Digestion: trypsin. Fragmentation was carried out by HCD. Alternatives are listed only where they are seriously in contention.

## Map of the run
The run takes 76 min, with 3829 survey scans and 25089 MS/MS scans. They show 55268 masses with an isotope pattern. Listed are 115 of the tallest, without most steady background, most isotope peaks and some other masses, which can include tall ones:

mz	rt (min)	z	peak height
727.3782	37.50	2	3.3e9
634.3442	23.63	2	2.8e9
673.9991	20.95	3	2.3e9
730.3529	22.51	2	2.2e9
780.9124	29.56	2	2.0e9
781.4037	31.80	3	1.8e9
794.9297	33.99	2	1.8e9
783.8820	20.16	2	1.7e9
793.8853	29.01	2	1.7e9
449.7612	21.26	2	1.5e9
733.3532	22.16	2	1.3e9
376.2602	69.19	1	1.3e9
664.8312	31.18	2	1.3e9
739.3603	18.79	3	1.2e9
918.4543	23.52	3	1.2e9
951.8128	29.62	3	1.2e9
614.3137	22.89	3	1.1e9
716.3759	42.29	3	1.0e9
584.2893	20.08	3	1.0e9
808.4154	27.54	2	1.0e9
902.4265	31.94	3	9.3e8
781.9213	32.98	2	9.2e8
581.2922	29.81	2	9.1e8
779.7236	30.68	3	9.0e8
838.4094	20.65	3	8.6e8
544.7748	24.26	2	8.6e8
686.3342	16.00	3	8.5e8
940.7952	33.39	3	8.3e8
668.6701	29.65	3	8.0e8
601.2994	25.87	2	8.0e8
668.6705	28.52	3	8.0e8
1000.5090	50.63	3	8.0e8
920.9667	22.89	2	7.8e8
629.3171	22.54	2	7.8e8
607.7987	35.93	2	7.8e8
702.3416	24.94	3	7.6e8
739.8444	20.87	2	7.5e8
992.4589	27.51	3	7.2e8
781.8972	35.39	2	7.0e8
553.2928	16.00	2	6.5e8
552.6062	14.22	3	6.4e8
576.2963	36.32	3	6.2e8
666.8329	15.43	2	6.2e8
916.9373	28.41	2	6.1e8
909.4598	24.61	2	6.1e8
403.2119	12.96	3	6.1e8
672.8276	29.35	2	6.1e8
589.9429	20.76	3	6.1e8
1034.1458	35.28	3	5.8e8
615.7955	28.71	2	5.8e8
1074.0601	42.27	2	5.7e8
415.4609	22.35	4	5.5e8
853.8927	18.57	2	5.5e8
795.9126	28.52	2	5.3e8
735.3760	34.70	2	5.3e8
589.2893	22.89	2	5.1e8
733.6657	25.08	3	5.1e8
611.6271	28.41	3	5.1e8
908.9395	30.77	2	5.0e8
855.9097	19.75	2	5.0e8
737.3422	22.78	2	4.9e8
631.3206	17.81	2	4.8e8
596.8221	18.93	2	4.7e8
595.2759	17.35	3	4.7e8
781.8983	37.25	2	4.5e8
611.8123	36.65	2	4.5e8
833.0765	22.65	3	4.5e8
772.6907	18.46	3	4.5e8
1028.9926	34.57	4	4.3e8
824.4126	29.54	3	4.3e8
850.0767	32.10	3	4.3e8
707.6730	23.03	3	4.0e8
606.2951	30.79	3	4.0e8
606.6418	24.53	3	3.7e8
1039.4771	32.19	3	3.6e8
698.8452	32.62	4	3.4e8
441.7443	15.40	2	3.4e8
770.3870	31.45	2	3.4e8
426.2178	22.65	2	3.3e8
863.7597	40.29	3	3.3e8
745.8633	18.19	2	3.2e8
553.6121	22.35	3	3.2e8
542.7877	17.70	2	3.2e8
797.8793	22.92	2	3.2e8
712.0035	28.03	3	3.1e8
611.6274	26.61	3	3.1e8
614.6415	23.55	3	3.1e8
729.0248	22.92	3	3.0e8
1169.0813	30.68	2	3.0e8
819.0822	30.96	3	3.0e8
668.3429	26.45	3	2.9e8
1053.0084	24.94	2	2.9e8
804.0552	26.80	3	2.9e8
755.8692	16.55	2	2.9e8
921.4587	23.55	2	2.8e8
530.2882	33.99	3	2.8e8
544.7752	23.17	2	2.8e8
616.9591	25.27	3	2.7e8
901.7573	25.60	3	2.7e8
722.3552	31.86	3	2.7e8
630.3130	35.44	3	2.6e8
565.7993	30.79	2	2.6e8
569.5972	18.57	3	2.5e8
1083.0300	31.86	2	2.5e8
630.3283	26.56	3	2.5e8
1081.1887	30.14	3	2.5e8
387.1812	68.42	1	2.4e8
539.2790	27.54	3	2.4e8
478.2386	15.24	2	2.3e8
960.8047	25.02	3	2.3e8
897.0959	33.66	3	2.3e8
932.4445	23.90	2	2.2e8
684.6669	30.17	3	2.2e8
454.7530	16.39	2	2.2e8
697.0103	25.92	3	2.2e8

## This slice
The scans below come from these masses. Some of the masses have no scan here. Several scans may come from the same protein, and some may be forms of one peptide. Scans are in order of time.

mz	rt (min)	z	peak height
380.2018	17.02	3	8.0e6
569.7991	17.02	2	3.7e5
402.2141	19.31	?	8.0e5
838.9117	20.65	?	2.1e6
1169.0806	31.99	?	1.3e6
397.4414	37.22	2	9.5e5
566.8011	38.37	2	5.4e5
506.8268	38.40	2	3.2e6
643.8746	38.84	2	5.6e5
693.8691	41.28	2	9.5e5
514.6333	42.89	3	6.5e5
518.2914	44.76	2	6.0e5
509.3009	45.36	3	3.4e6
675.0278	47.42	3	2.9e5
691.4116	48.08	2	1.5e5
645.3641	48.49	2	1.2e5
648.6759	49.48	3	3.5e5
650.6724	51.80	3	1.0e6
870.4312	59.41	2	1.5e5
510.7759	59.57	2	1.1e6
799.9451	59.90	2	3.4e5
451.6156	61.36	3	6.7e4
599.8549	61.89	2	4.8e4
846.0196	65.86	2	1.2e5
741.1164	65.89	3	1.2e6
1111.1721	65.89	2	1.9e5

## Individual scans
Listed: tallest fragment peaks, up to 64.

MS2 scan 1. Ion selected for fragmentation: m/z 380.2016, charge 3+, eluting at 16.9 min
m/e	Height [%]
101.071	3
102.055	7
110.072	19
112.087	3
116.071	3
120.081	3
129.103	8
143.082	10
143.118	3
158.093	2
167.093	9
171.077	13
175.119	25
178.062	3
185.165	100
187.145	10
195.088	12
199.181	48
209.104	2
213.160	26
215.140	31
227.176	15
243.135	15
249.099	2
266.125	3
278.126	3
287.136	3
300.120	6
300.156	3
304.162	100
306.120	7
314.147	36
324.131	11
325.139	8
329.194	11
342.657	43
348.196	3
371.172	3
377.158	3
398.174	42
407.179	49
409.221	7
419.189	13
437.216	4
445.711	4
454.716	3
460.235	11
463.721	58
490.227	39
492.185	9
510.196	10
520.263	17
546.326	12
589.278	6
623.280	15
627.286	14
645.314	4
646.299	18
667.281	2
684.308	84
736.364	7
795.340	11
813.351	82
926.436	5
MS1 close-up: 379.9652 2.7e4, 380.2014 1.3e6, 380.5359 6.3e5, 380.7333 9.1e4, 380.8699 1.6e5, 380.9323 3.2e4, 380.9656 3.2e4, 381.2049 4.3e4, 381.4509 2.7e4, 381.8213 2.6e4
Candidate: VLIEGHADER 99%
Identified fragments: {"immonium E": 102.055, "immonium H": 110.072, "immonium R-NH3": 112.087, "y1-NH3": 158.093, "GH-CO internal": 167.093, "y1": 175.119, "a2": 185.165, "GH internal": 195.088, "LI-CO internal": 199.181, "HA internal": 209.104, "b2": 213.160, "IE-CO internal": 215.140, "LI internal": 227.176, "IE internal": 243.135, "GHA internal": 266.125, "y2-NH3": 287.136, "IEG internal": 300.156, "y2": 304.162, "EGH-H2O internal": 306.120, "y5^2+": 314.147, "EGH internal": 324.131, "y6^2+": 342.657, "y7-H2O^2+": 398.174, "y7^2+": 407.179, "y3": 419.189, "IEGH internal": 437.216, "y8-H2O^2+": 454.716, "y8^2+": 463.721, "y4": 490.227, "y9^2+": 520.263, "y5": 627.286, "y6-NH3": 667.281, "y6": 684.308, "y7-H2O": 795.340, "y7": 813.351, "y8": 926.436}

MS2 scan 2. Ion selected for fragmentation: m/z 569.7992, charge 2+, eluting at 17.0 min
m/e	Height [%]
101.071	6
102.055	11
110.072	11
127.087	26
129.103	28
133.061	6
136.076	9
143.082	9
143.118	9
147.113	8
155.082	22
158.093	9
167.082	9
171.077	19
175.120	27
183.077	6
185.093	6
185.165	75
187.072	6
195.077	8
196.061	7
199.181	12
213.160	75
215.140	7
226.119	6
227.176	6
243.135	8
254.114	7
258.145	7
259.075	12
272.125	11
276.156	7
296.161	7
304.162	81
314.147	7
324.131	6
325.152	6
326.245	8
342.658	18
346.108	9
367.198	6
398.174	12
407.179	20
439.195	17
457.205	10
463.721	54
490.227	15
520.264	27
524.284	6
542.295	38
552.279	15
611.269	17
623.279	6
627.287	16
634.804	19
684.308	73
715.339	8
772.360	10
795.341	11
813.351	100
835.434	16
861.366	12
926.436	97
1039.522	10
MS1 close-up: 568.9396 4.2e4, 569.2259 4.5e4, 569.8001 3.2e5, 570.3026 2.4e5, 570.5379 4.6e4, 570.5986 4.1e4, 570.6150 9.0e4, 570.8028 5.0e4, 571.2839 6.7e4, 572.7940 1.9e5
The same neutral mass as scan 1, at another charge and at about the same time. Shared peaks include scan 1's y5^2+, y6, y6^2+, y7, y7^2+, y8, y8^2+ and y9^2+.
Candidate: VLIEGHADER 99%
Identified fragments: {"immonium E": 102.055, "immonium H": 110.072, "y1-NH3": 158.093, "y1": 175.120, "a2": 185.165, "EG internal": 187.072, "LI-CO internal": 199.181, "b2": 213.160, "IE-CO internal": 215.140, "LI internal": 227.176, "IE internal": 243.135, "y2": 304.162, "y5^2+": 314.147, "EGH internal": 324.131, "b3": 326.245, "y6^2+": 342.658, "y7-H2O^2+": 398.174, "y7^2+": 407.179, "y8^2+": 463.721, "y4": 490.227, "y9^2+": 520.264, "y5": 627.287, "y6": 684.308, "y7-H2O": 795.341, "y7": 813.351, "b8": 835.434, "y8": 926.436, "y9": 1039.522}

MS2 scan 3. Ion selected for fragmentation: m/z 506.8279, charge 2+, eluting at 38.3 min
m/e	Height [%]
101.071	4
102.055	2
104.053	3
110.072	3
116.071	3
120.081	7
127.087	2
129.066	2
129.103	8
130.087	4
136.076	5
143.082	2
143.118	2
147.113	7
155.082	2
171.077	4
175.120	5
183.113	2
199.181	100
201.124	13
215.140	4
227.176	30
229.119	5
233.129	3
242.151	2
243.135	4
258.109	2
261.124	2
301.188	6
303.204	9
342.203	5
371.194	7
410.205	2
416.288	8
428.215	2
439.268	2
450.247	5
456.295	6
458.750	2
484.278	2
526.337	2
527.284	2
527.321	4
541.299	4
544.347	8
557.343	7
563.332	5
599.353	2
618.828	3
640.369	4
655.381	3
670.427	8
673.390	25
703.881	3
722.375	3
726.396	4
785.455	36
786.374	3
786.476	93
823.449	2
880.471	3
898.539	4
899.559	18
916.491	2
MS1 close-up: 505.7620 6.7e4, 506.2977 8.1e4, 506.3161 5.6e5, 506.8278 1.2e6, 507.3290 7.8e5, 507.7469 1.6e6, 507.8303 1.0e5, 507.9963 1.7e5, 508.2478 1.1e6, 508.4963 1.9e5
Candidate: IIIEQLGVK 99%
Identified fragments: {"immonium Q": 101.071, "immonium E": 102.055, "y1-H2O": 129.103, "y1-NH3": 130.087, "y1": 147.113, "a2": 199.181, "IE-CO internal": 215.140, "b2": 227.176, "QL internal": 242.151, "IE internal": 243.135, "EQ internal": 258.109, "y3": 303.204, "IEQ internal": 371.194, "y4": 416.288, "EQLG internal": 428.215, "IIEQ internal": 484.278, "y5-NH3": 527.321, "y5": 544.347, "y6-H2O": 655.381, "y6": 673.390, "y7": 786.476, "y8": 899.559}

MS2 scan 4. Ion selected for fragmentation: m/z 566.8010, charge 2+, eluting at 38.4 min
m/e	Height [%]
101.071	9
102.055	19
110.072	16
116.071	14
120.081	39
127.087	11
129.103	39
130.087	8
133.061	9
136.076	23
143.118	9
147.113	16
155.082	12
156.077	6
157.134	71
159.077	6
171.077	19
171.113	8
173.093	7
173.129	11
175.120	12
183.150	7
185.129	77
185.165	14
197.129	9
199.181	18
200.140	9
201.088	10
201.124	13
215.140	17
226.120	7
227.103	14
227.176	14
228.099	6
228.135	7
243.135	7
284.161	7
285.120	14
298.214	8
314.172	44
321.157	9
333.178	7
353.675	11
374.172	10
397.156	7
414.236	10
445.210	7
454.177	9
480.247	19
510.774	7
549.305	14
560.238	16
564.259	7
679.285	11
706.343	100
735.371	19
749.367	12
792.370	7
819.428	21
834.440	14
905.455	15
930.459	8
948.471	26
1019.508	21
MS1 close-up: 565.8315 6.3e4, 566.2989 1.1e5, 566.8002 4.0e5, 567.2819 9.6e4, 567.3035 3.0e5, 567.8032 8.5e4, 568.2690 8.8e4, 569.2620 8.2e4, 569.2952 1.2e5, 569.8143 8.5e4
Candidate: LAELPEFADK 98%
Identified fragments: {"immonium E": 102.055, "immonium F": 120.081, "y1-H2O": 129.103, "y1-NH3": 130.087, "y1": 147.113, "a2": 157.134, "AE-CO internal": 173.093, "b2": 185.129, "AE internal": 201.088, "EL-CO internal": 215.140, "PE internal": 227.103, "EL internal": 243.135, "b3": 314.172, "y3": 333.178, "y6^2+": 353.675, "PEF internal": 374.172, "PEFA internal": 445.210, "y4": 480.247, "PEFAD internal": 560.238, "y6": 706.343, "y7": 819.428, "y8-H2O": 930.459, "y8": 948.471, "y9": 1019.508}

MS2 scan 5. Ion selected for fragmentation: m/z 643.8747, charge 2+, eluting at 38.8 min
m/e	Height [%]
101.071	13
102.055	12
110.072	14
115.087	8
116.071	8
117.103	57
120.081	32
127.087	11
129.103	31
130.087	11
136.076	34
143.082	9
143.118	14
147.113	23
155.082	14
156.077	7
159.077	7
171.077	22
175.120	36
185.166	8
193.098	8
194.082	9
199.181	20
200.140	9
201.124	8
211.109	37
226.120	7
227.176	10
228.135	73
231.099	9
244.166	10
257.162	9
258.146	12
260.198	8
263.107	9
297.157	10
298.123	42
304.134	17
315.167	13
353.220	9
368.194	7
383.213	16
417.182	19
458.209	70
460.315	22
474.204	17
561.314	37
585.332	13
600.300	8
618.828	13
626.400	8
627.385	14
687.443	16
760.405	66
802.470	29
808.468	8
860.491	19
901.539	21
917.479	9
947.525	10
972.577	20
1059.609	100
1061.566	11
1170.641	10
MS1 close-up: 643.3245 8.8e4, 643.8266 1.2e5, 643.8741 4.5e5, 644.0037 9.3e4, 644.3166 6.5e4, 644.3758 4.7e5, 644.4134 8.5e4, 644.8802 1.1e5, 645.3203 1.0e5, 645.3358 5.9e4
Candidate: VQSAVDNISLLK 99%
Identified fragments: {"immonium Q": 101.071, "y1-H2O": 129.103, "y1-NH3": 130.087, "y1": 147.113, "a2": 200.140, "b2-NH3": 211.109, "b2": 228.135, "SAV internal": 258.146, "y2": 260.198, "b3-H2O": 297.157, "b3": 315.167, "b4-H2O": 368.194, "y4": 460.315, "y11-H2O^2+": 585.332, "b6": 600.300, "y6": 687.443, "y7": 802.470, "y8": 901.539, "y9": 972.577, "y10": 1059.609, "y11-NH3": 1170.641}

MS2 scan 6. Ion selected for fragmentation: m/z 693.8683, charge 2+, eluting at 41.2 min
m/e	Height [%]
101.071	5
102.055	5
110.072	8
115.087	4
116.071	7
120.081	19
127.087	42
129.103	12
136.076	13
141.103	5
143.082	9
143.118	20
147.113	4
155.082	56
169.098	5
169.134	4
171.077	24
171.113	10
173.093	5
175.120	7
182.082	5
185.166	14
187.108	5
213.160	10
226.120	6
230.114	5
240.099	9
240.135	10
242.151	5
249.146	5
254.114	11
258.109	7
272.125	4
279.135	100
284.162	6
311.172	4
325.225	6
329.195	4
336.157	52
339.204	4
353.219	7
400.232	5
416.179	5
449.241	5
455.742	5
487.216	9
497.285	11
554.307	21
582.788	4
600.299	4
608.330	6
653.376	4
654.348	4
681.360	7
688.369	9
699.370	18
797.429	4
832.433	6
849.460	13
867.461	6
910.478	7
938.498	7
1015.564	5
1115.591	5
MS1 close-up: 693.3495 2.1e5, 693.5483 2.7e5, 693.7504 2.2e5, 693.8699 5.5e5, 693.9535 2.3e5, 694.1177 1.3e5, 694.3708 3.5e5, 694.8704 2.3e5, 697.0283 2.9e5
Candidate: VLATENAPAAIGPY 99%
Identified fragments: {"immonium E": 102.055, "immonium Y": 136.076, "y1": 182.082, "a2": 185.166, "b2": 213.160, "APA internal": 240.135, "AIG internal": 242.151, "y2": 279.135, "APAA internal": 311.172, "y3": 336.157, "AIGP internal": 339.204, "PAAI internal": 353.219, "ATEN internal": 416.179, "y4": 449.241, "b7-H2O": 681.360, "y7": 688.369, "b7": 699.370, "b9": 867.461, "b10": 938.498}

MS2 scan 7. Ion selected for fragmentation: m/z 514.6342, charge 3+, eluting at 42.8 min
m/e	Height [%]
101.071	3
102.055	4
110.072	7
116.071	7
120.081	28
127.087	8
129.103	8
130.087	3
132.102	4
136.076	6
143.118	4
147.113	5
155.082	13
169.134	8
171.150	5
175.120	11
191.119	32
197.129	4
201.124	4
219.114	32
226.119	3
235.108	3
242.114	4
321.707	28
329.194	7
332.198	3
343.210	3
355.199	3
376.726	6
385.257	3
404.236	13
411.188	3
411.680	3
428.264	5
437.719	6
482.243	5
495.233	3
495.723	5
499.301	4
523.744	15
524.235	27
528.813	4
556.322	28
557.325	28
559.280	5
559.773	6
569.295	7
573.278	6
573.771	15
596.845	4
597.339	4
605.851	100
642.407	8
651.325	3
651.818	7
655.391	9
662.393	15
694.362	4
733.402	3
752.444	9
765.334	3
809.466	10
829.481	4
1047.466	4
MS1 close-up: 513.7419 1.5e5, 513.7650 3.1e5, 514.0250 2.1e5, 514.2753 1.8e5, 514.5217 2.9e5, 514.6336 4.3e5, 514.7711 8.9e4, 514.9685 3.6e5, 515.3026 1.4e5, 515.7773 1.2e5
Candidate: AFLPGSLVDVRP[+15.9949]VR 35%
Identified fragments: {"immonium F": 120.081, "PG-CO internal": 127.087, "PG internal": 155.082, "y1": 175.120, "a2": 191.119, "SL internal": 201.124, "b2": 219.114, "PGS internal": 242.114, "y5^2+": 321.707, "b3": 332.198, "LPGS internal": 355.199, "y11^3+": 404.236, "y9^2+": 528.813, "y10^2+": 557.325, "PGSLVD internal": 569.295, "y11-H2O^2+": 596.845, "y11-NH3^2+": 597.339, "y11^2+": 605.851, "y5": 642.407, "y12^2+": 662.393}

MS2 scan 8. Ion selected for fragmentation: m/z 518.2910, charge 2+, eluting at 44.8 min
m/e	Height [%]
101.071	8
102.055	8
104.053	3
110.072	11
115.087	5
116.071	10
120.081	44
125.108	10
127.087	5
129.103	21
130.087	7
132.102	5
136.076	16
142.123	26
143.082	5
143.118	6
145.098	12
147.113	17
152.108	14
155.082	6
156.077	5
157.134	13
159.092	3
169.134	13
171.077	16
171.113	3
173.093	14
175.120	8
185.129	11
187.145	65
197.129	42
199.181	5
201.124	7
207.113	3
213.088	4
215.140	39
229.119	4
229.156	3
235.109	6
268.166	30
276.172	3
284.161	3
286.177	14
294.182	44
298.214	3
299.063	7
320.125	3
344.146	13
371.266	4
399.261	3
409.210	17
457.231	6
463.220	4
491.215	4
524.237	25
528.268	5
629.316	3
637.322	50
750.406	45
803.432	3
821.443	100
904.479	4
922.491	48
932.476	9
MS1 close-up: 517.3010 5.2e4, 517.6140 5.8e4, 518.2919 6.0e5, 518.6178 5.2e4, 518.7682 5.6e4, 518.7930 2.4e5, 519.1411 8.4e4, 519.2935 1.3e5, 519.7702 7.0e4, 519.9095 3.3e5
Candidate: LTALLDDFK 99%
Identified fragments: {"immonium F": 120.081, "y1-H2O": 129.103, "y1-NH3": 130.087, "TA-CO internal": 145.098, "y1": 147.113, "TA-H2O internal": 155.082, "AL-CO internal": 157.134, "TA internal": 173.093, "AL internal": 185.129, "a2": 187.145, "b2-H2O": 197.129, "LD-CO internal": 201.124, "b2": 215.140, "LD internal": 229.119, "b3-H2O": 268.166, "y2-H2O": 276.172, "b3": 286.177, "y2": 294.182, "ALL internal": 298.214, "LDD internal": 344.146, "a4": 371.266, "b4": 399.261, "y3": 409.210, "LLDD internal": 457.231, "LDDF internal": 491.215, "y4": 524.237, "y5": 637.322, "y6": 750.406, "y7-H2O": 803.432, "y7": 821.443, "y8-H2O": 904.479, "y8": 922.491}

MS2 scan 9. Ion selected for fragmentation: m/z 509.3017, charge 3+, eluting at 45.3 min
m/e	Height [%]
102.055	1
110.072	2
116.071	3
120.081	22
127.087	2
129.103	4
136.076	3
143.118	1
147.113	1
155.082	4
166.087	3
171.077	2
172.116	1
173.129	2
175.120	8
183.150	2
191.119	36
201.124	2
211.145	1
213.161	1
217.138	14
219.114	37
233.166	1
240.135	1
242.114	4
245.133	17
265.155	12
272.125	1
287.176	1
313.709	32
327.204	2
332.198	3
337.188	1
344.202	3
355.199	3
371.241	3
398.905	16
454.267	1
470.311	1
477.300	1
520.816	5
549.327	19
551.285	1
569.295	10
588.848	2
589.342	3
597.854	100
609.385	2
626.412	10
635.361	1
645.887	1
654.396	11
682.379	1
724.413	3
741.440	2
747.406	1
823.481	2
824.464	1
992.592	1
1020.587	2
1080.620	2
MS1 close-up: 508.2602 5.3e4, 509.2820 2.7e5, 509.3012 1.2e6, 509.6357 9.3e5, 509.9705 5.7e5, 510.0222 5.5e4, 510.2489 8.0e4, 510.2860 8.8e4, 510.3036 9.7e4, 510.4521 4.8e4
Candidate: AFLPGSLVDVRPVR 99%
Identified fragments: {"immonium F": 120.081, "PG-CO internal": 127.087, "PG internal": 155.082, "SL-CO internal": 173.129, "y1": 175.120, "LP-CO internal": 183.150, "a2": 191.119, "SL internal": 201.124, "LP internal": 211.145, "LV internal": 213.161, "b2": 219.114, "PGS internal": 242.114, "y5^2+": 313.709, "b3": 332.198, "LPGS internal": 355.199, "y3": 371.241, "y11^3+": 398.905, "PGSLV internal": 454.267, "y8^2+": 477.300, "y9^2+": 520.816, "y10^2+": 549.327, "PGSLVD internal": 569.295, "y11-H2O^2+": 588.848, "y11-NH3^2+": 589.342, "y11^2+": 597.854, "y5-NH3": 609.385, "y5": 626.412, "y12-NH3^2+": 645.887, "y12^2+": 654.396, "y6-NH3": 724.413, "y6": 741.440, "y7-NH3": 823.481, "y10-NH3": 1080.620}

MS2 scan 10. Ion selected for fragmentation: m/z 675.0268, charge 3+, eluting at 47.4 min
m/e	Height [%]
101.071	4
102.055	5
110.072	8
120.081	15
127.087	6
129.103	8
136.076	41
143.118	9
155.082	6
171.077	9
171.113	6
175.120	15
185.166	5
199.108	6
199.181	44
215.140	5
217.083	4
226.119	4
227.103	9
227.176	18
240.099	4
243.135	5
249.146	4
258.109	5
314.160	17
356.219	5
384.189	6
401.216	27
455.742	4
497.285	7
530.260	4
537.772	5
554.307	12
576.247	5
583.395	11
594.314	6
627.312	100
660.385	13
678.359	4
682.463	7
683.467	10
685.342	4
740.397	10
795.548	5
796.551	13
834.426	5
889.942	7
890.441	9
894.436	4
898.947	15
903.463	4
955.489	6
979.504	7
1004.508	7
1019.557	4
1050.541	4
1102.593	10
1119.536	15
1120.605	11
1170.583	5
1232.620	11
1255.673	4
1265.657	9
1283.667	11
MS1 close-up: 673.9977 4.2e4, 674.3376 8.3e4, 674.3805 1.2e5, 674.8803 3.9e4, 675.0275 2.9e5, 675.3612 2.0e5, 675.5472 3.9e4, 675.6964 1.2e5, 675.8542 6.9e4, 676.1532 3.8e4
Candidate: IIELANHLDTYIPEPER 99%
Identified fragments: {"immonium E": 102.055, "immonium H": 110.072, "immonium Y": 136.076, "y1": 175.120, "PE-CO internal": 199.108, "a2": 199.181, "IE-CO internal": 215.140, "DT internal": 217.083, "PE internal": 227.103, "b2": 227.176, "IE internal": 243.135, "y5^2+": 314.160, "b3": 356.219, "y3-NH3": 384.189, "y3": 401.216, "y4": 530.260, "y5": 627.312, "y11^2+": 685.342, "y6": 740.397, "y14^2+": 834.426, "y15-H2O^2+": 889.942, "y15-NH3^2+": 890.441, "y15^2+": 898.947, "y7": 903.463, "y16^2+": 955.489, "y8": 1004.508, "b9": 1019.557, "b10-H2O": 1102.593, "y9": 1119.536, "b10": 1120.605, "y10": 1232.620, "a11": 1255.673, "b11-H2O": 1265.657, "b11": 1283.667}

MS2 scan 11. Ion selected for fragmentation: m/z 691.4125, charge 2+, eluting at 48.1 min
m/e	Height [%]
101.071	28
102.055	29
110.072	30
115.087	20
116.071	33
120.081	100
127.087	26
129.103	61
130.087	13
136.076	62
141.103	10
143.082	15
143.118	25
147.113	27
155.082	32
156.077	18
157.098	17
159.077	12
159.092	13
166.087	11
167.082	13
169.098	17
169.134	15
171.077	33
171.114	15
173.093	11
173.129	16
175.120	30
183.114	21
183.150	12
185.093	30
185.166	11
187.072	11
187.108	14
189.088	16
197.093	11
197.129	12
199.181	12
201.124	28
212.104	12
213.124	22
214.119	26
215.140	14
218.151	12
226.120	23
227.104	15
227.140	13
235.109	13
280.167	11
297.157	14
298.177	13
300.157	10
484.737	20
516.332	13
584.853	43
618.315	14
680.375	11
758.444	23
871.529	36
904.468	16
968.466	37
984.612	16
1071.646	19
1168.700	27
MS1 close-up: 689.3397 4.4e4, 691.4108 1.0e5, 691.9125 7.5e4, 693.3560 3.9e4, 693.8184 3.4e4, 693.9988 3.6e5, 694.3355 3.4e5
Candidate: VNPSILDQIAIAK 99%
Identified fragments: {"immonium Q": 101.071, "y1-H2O": 129.103, "y1-NH3": 130.087, "y1": 147.113, "b2-NH3": 197.093, "y2-NH3": 201.124, "b2": 214.119, "y2": 218.151, "PSI-H2O internal": 280.167, "PSI internal": 298.177, "y11^2+": 584.853, "y7": 758.444, "y8": 871.529, "y9": 984.612, "y10": 1071.646, "y11": 1168.700}

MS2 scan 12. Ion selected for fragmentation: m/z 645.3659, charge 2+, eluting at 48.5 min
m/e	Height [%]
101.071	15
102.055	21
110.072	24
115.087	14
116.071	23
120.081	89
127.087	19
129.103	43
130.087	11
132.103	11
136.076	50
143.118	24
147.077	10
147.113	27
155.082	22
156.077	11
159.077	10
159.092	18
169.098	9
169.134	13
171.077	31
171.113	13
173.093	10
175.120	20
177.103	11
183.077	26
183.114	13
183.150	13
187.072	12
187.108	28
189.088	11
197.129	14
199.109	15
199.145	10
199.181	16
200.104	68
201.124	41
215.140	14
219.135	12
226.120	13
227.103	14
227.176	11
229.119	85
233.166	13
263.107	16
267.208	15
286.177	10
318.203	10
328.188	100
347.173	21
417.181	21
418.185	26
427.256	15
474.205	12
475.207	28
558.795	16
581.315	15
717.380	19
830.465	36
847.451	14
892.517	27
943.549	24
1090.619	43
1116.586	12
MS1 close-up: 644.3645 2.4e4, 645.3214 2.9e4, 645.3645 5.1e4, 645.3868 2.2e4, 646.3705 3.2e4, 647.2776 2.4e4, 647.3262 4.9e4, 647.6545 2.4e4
Candidate: AQFILEQLAEK 99%
Identified fragments: {"immonium Q": 101.071, "immonium E": 102.055, "immonium F": 120.081, "y1-H2O": 129.103, "y1-NH3": 130.087, "y1": 147.113, "b2-NH3": 183.077, "b2": 200.104, "b3": 347.173, "y6": 717.380, "y7": 830.465, "y8": 943.549, "y9": 1090.619}

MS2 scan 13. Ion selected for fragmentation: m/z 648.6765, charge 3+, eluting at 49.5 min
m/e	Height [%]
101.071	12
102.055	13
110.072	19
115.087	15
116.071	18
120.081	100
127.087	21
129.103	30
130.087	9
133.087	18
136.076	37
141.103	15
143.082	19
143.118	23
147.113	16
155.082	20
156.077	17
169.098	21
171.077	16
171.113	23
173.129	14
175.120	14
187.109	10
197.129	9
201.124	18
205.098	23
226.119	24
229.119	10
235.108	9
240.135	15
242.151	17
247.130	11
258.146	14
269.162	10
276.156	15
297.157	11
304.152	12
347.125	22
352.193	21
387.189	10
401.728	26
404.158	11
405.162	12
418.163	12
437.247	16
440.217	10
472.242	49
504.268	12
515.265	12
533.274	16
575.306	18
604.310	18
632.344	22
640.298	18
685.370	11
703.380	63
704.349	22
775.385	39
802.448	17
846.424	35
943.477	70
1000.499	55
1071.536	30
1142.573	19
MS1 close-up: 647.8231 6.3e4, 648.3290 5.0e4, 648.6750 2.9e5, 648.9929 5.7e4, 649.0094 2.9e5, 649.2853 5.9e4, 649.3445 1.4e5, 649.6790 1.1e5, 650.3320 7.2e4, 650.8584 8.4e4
Candidate: FGVSAAVAVAAGPAAEAVEEK 99%
Identified fragments: {"immonium E": 102.055, "AA-CO internal": 115.087, "immonium F": 120.081, "GP-CO internal": 127.087, "y1-H2O": 129.103, "y1-NH3": 130.087, "PA-CO internal": 141.103, "AA internal": 143.082, "AV-CO internal": 143.118, "y1": 147.113, "GP internal": 155.082, "PA internal": 169.098, "AV internal": 171.113, "VS internal": 187.109, "VE-CO internal": 201.124, "b2": 205.098, "AGP internal": 226.119, "VE internal": 229.119, "PAA internal": 240.135, "AAV internal": 242.151, "y2-H2O": 258.146, "y2": 276.156, "AAGP internal": 297.157, "y3-H2O": 387.189, "PAAEA internal": 440.217, "y9^2+": 472.242, "y4": 504.268, "b6-H2O": 515.265, "b6": 533.274, "y5": 575.306, "b7": 632.344, "b8-H2O": 685.370, "b8": 703.380, "y6": 704.349, "y7": 775.385, "b9": 802.448, "y8": 846.424, "y9": 943.477, "y10": 1000.499, "y11": 1071.536, "y12": 1142.573}

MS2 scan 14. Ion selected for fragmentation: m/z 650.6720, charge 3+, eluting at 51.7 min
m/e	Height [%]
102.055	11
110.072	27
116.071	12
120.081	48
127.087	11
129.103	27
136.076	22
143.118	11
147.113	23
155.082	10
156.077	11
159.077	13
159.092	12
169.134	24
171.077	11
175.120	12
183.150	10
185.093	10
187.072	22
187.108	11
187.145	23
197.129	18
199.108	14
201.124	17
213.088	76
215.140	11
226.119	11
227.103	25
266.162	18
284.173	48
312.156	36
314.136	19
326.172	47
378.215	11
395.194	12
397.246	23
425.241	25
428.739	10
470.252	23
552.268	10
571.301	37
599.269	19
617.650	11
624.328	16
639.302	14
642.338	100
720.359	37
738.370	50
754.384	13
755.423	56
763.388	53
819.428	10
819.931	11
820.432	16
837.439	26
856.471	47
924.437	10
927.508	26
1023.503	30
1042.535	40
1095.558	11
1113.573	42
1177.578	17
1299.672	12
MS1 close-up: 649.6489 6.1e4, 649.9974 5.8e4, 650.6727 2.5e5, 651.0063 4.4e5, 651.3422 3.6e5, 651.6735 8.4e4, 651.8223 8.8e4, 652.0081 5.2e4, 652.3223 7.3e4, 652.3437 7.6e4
Candidate: VPDLPESVADATIATWHK 90%; alternatively PVDLPESVADATIATWHK 10%
Two adjacent residues could be the other way round.
Identified fragments (top candidate): {"immonium E": 102.055, "immonium H": 110.072, "y1-H2O": 129.103, "y1": 147.113, "AD-CO internal": 159.077, "immonium W": 159.092, "a2": 169.134, "PD-CO internal": 185.093, "AD internal": 187.072, "SV internal": 187.108, "TI-CO internal": 187.145, "b2": 197.129, "PE-CO internal": 199.108, "PD internal": 213.088, "TI internal": 215.140, "PE internal": 227.103, "y2-H2O": 266.162, "y2": 284.173, "b3": 312.156, "PES internal": 314.136, "PDL internal": 326.172, "y6^2+": 378.215, "a4": 397.246, "b4": 425.241, "y7^2+": 428.739, "y3": 470.252, "PDLPE internal": 552.268, "y4": 571.301, "PESVAD internal": 599.269, "y17^3+": 617.650, "y5-H2O": 624.328, "PDLPES internal": 639.302, "y5": 642.338, "b7-H2O": 720.359, "b7": 738.370, "y14-H2O^2+": 754.384, "y6": 755.423, "y14^2+": 763.388, "b8-H2O": 819.428, "y15^2+": 819.931, "y15^2+ M+1": 820.432, "b8": 837.439, "y7": 856.471, "y8": 927.508, "b10": 1023.503, "y9": 1042.535, "y10-H2O": 1095.558, "y10": 1113.573, "b12-H2O": 1177.578, "y12": 1299.672}

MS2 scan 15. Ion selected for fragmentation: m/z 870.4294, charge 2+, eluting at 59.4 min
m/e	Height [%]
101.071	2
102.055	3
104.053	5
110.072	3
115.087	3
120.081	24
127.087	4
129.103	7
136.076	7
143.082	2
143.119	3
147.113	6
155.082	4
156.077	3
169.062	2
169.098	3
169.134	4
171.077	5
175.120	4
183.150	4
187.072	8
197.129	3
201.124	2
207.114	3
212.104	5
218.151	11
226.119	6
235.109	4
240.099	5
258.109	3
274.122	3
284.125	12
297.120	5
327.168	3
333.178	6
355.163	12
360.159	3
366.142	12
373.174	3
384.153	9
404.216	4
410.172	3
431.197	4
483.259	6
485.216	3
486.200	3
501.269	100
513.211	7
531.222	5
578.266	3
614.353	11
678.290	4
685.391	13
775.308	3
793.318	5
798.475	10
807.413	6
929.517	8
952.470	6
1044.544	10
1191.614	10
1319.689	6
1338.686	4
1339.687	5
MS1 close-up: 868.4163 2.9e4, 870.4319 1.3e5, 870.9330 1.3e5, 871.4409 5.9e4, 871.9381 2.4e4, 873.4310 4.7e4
Candidate: EGAGSFFDMIAIPADAK 90%
Identified fragments: {"a1": 102.055, "immonium M": 104.053, "immonium F": 120.081, "y1-H2O": 129.103, "y1": 147.113, "b2-H2O": 169.062, "PA internal": 169.098, "b2": 187.072, "y2-NH3": 201.124, "SF-CO internal": 207.114, "y2": 218.151, "SF internal": 235.109, "b3-H2O": 240.099, "b3": 258.109, "PAD internal": 284.125, "b4-H2O": 297.120, "y3": 333.178, "PADA internal": 355.163, "DMI internal": 360.159, "b5-H2O": 384.153, "y4": 404.216, "FFD internal": 410.172, "DMIA internal": 431.197, "y5-H2O": 483.259, "y5": 501.269, "b6-H2O": 531.222, "y6": 614.353, "b7-H2O": 678.290, "y7": 685.391, "b8-H2O": 793.318, "y8": 798.475, "y9": 929.517, "y10": 1044.544, "y11": 1191.614, "y12": 1338.686, "y12 M+1": 1339.687}

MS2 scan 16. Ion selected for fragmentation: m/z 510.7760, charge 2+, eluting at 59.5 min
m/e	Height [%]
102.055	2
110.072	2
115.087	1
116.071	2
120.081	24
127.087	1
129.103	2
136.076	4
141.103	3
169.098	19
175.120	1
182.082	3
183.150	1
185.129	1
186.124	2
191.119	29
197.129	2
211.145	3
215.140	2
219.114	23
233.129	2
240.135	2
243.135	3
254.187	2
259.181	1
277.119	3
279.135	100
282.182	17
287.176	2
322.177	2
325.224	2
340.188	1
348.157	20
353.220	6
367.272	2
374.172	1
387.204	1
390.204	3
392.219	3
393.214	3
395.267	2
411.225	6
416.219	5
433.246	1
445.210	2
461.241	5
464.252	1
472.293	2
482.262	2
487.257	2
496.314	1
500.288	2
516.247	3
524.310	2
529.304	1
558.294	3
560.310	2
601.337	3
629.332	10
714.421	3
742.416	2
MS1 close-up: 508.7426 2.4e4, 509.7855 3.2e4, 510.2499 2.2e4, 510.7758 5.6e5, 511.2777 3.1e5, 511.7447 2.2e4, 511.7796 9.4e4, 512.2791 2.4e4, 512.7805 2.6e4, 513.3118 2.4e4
Candidate: AFELPALPY 99%
Identified fragments: {"immonium E": 102.055, "immonium F": 120.081, "immonium Y": 136.076, "PA-CO internal": 141.103, "PA internal": 169.098, "y1": 182.082, "LP-CO internal": 183.150, "AL internal": 185.129, "a2": 191.119, "LP internal": 211.145, "EL-CO internal": 215.140, "b2": 219.114, "EL internal": 243.135, "FE internal": 277.119, "y2": 279.135, "LPA internal": 282.182, "ELP-H2O internal": 322.177, "ELP internal": 340.188, "b3": 348.157, "FEL internal": 390.204, "y3": 392.219, "LPAL internal": 395.267, "ELPA internal": 411.225, "a4": 433.246, "b4": 461.241, "FELP internal": 487.257, "b5": 558.294, "y5": 560.310, "a6": 601.337, "b6": 629.332, "a7": 714.421, "b7": 742.416}

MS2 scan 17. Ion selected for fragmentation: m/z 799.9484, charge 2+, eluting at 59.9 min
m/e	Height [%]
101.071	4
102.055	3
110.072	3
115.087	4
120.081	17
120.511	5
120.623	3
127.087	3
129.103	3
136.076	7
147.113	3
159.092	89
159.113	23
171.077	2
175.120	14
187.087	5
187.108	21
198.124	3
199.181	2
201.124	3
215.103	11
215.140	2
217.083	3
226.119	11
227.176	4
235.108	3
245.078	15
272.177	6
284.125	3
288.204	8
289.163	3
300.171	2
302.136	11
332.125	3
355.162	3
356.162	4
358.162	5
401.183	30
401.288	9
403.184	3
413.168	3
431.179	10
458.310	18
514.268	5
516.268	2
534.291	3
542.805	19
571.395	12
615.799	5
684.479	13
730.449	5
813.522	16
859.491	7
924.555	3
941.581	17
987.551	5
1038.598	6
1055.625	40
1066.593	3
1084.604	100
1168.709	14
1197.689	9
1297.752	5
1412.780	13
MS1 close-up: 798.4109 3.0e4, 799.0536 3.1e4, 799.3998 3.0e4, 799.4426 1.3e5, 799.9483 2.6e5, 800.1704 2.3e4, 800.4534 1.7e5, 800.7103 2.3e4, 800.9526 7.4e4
Candidate: SVDELNQELLGLLR 99%
Identified fragments: {"immonium Q": 101.071, "immonium E": 102.055, "a2": 159.113, "y1": 175.120, "b2": 187.108, "b3-H2O": 284.125, "y2": 288.204, "b3": 302.136, "DEL internal": 358.162, "y3": 401.288, "a4": 403.184, "b4-H2O": 413.168, "b4": 431.179, "y4": 458.310, "y5": 571.395, "y6": 684.479, "y7": 813.522, "y8-NH3": 924.555, "y8": 941.581, "y9-NH3": 1038.598, "y9": 1055.625, "y10": 1168.709, "y11": 1297.752, "y12": 1412.780}

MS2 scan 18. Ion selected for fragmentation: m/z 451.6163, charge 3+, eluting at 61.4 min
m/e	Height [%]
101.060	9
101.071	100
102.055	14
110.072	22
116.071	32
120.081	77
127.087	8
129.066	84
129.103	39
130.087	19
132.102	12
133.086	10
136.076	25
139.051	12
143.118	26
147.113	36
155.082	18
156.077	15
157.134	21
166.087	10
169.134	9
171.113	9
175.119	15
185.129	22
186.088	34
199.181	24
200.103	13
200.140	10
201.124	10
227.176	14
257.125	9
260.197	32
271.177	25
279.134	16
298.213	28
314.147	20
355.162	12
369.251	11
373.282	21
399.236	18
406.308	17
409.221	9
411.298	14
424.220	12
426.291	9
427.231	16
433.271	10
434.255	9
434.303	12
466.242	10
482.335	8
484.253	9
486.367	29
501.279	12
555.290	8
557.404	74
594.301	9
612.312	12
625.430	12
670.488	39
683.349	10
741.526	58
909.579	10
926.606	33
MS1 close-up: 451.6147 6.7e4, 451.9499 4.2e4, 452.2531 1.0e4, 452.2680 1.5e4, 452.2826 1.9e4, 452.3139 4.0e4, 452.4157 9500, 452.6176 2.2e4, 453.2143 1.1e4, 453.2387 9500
Candidate: GAAGGIGQALALLLK 99%
Identified fragments: {"a2": 101.071, "b2": 129.066, "y1-H2O": 129.103, "y1-NH3": 130.087, "GI-CO internal": 143.118, "y1": 147.113, "AL-CO internal": 157.134, "GI internal": 171.113, "AL internal": 185.129, "GQ internal": 186.088, "LL-CO internal": 199.181, "b3": 200.103, "LL internal": 227.176, "b4": 257.125, "y2": 260.197, "LAL internal": 298.213, "b5": 314.147, "ALAL internal": 369.251, "y3": 373.282, "a6": 399.236, "b6-H2O": 409.221, "LALL internal": 411.298, "b6": 427.231, "b7-H2O": 466.242, "b7": 484.253, "y4": 486.367, "y5": 557.404, "b8-H2O": 594.301, "b8": 612.312, "y6": 670.488, "b9": 683.349, "y7": 741.526, "y9-NH3": 909.579, "y9": 926.606}

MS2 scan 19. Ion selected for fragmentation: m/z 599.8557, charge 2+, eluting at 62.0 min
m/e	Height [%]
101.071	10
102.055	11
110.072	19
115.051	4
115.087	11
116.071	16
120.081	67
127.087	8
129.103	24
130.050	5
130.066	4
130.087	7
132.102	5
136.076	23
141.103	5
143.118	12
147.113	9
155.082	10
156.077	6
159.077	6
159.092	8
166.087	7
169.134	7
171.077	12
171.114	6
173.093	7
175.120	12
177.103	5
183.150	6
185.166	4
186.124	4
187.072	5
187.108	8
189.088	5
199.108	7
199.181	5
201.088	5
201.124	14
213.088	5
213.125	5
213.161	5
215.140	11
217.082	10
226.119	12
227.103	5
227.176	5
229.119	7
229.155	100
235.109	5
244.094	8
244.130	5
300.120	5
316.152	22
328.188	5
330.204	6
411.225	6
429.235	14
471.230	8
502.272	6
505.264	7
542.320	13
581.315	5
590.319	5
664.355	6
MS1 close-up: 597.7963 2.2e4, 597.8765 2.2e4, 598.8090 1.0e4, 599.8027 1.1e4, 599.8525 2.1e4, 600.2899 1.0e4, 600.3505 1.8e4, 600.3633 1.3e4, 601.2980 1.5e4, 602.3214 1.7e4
Candidate: TDVLLLDVTPL 99%
Identified fragments: {"y1": 132.102, "a2": 189.088, "b2": 217.082, "y2": 229.155, "b3": 316.152, "DVL internal": 328.188, "y3": 330.204, "b4-H2O": 411.225, "b4": 429.235, "b5": 542.320}

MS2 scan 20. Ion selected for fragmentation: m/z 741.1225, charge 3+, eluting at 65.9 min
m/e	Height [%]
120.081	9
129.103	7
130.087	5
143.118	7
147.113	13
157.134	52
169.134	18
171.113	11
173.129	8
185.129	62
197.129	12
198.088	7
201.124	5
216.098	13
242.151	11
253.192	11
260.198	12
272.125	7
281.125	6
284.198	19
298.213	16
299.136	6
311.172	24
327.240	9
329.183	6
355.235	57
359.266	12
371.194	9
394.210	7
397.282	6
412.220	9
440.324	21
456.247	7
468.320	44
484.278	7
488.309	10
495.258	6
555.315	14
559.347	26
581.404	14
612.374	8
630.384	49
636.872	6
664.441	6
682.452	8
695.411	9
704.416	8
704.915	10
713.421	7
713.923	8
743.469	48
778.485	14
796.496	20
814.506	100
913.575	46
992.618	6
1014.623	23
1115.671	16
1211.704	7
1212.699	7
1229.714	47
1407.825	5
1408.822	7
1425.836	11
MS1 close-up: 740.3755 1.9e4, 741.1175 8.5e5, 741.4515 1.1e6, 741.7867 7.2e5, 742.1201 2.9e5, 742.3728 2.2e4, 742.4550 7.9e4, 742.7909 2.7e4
Candidate: ALIGIITNPVNTTVAIAAEVLK 90%
Identified fragments: {"y1-H2O": 129.103, "y1-NH3": 130.087, "IG-CO internal": 143.118, "y1": 147.113, "a2": 157.134, "PV-CO internal": 169.134, "IG internal": 171.113, "TV-CO internal": 173.129, "b2": 185.129, "PV internal": 197.129, "TN-H2O internal": 198.088, "TV internal": 201.124, "TN internal": 216.098, "y2": 260.198, "AAE internal": 272.125, "LIG internal": 284.198, "b3": 298.213, "NPV internal": 311.172, "a4": 327.240, "ITN internal": 329.183, "b4": 355.235, "y3": 359.266, "AAEV internal": 371.194, "LIGI internal": 397.282, "TNPV internal": 412.220, "a5": 440.324, "b5": 468.320, "y4": 488.309, "y5": 559.347, "b6": 581.404, "y6-H2O": 612.374, "y6": 630.384, "b7-H2O": 664.441, "b7": 682.452, "y14-H2O^2+": 704.416, "y14-NH3^2+": 704.915, "y14^2+": 713.421, "y14^2+ M+1": 713.923, "y7": 743.469, "b8-H2O": 778.485, "b8": 796.496, "y8": 814.506, "y9": 913.575, "b10": 992.618, "y10": 1014.623, "y11": 1115.671, "y12-H2O": 1211.704, "y12-H2O M+1": 1212.699, "y12": 1229.714, "b14": 1407.825, "b14 M+1": 1408.822, "y14": 1425.836}

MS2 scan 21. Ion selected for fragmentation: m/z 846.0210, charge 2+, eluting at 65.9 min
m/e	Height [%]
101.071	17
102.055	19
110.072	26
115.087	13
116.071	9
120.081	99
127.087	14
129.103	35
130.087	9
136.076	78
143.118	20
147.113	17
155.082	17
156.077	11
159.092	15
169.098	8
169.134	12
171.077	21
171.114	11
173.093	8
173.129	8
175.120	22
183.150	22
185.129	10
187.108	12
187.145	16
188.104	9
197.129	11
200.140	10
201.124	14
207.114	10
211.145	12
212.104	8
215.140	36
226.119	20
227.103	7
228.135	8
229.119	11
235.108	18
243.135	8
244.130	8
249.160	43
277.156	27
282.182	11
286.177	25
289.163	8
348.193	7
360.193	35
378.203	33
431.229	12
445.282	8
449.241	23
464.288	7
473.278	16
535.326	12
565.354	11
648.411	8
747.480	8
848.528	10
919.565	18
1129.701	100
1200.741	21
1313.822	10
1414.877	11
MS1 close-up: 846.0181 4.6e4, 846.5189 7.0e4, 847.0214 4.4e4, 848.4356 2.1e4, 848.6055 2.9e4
Candidate: YITLAPIATVLGLAFK 90%
Identified fragments: {"immonium F": 120.081, "y1-H2O": 129.103, "y1-NH3": 130.087, "immonium Y": 136.076, "LG-CO internal": 143.118, "y1": 147.113, "AT-H2O internal": 155.082, "AP internal": 169.098, "LG internal": 171.114, "AT internal": 173.093, "TV-CO internal": 173.129, "PI-CO internal": 183.150, "LA internal": 185.129, "IT-CO internal": 187.145, "IT-H2O internal": 197.129, "TV internal": 201.124, "PI internal": 211.145, "IT internal": 215.140, "a2": 249.160, "b2": 277.156, "LAP internal": 282.182, "TLA internal": 286.177, "y3-NH3": 348.193, "b3-H2O": 360.193, "b3": 378.203, "b4-H2O": 473.278, "y5": 535.326, "y11^2+": 565.354, "y6": 648.411, "y7": 747.480, "y8": 848.528, "y9": 919.565, "y11": 1129.701, "y12": 1200.741, "y13": 1313.822, "y14": 1414.877}

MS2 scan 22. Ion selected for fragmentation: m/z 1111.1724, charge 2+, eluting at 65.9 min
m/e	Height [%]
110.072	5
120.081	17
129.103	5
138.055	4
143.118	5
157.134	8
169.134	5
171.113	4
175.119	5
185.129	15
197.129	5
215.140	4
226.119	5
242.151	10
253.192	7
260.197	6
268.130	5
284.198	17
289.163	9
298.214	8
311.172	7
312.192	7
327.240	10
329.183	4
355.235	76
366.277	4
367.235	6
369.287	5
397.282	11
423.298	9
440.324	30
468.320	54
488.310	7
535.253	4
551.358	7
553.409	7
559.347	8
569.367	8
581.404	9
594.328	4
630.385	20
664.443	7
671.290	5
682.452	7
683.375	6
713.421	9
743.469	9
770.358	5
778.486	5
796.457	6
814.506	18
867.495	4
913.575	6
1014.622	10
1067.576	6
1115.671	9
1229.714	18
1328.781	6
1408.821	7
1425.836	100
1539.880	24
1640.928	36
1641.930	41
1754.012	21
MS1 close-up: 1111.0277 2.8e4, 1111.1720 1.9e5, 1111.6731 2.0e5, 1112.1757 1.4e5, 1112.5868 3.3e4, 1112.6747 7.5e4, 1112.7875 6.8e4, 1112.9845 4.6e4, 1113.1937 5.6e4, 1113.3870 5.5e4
The same neutral mass as scan 20, in a different charge state and at about the same time. The peaks in common include scan 20's y7, y8, y9, y10, y11, y12, y14 and y14^2+.
Candidate: ALIGIITNPVNTTVAIAAEVLK 99%
Identified fragments: {"y1-H2O": 129.103, "IG-CO internal": 143.118, "a2": 157.134, "PV-CO internal": 169.134, "IG internal": 171.113, "b2": 185.129, "PV internal": 197.129, "IT internal": 215.140, "y2": 260.197, "LIG internal": 284.198, "b3": 298.214, "NPV internal": 311.172, "a4": 327.240, "ITN internal": 329.183, "b4": 355.235, "LIGI internal": 397.282, "a5": 440.324, "b5": 468.320, "y4": 488.310, "a6": 553.409, "y5": 559.347, "b6": 581.404, "y6": 630.385, "b7-H2O": 664.443, "b7": 682.452, "y14^2+": 713.421, "y7": 743.469, "b8-H2O": 778.486, "y8": 814.506, "y9": 913.575, "y10": 1014.622, "y11": 1115.671, "y12": 1229.714, "y13": 1328.781, "y14-NH3": 1408.821, "y14": 1425.836, "y15": 1539.880, "y16": 1640.928, "y16 M+1": 1641.930, "y17": 1754.012}

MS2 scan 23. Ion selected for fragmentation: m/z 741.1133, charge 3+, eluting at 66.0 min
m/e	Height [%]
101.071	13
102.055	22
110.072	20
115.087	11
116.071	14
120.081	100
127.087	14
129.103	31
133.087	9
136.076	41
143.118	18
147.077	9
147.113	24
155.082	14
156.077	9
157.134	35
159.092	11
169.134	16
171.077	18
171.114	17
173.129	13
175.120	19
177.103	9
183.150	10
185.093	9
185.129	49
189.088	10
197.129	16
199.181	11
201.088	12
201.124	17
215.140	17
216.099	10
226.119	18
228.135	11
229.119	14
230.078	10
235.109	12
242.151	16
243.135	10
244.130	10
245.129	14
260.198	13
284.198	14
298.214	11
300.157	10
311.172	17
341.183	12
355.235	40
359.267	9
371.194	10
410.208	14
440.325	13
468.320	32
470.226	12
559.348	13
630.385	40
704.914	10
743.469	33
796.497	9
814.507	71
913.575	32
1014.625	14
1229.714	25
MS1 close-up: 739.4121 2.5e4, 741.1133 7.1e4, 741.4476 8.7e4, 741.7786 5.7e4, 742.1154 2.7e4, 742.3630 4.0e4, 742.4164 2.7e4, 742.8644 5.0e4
The same neutral mass as scan 22, in a different charge state and at about the same time. Recurring here: that scan's y2, y5, y6, y7, y8, y9, y10 and y12.
Candidate: ALIGIITNPVNTTVAIAAEVLK 99%
Identified fragments: {"immonium E": 102.055, "y1-H2O": 129.103, "y1": 147.113, "a2": 157.134, "b2": 185.129, "y2": 260.198, "LIG internal": 284.198, "b3": 298.214, "AEV internal": 300.157, "NPV internal": 311.172, "b4": 355.235, "y3": 359.267, "AAEV internal": 371.194, "a5": 440.325, "b5": 468.320, "y5": 559.348, "y6": 630.385, "y14-NH3^2+": 704.914, "y7": 743.469, "b8": 796.497, "y8": 814.507, "y9": 913.575, "y10": 1014.625, "y12": 1229.714}

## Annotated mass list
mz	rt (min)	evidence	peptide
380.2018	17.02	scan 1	VLIEGHADER
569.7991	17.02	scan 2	VLIEGHADER
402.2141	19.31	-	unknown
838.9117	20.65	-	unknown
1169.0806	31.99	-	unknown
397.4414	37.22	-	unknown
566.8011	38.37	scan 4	LAELPEFADK
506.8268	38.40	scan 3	IIIEQLGVK
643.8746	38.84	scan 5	VQSAVDNISLLK
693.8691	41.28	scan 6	VLATENAPAAIGPY
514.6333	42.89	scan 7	AFLPGSLVDVRP[+15.9949]VR (only a guess)
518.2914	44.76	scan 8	LTALLDDFK
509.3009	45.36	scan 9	AFLPGSLVDVRPVR
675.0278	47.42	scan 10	IIELANHLDTYIPEPER
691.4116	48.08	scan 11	VNPSILDQIAIAK
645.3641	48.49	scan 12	AQFILEQLAEK
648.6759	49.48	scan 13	FGVSAAVAVAAGPAAEAVEEK
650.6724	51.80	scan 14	VPDLPESVADATIATWHK
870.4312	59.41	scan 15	EGAGSFFDMIAIPADAK
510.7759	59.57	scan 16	AFELPALPY
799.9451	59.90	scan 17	SVDELNQELLGLLR
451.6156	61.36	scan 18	GAAGGIGQALALLLK
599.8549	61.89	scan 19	TDVLLLDVTPL
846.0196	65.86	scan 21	YITLAPIATVLGLAFK
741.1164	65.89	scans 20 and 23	ALIGIITNPVNTTVAIAAEVLK
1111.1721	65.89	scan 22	ALIGIITNPVNTTVAIAAEVLK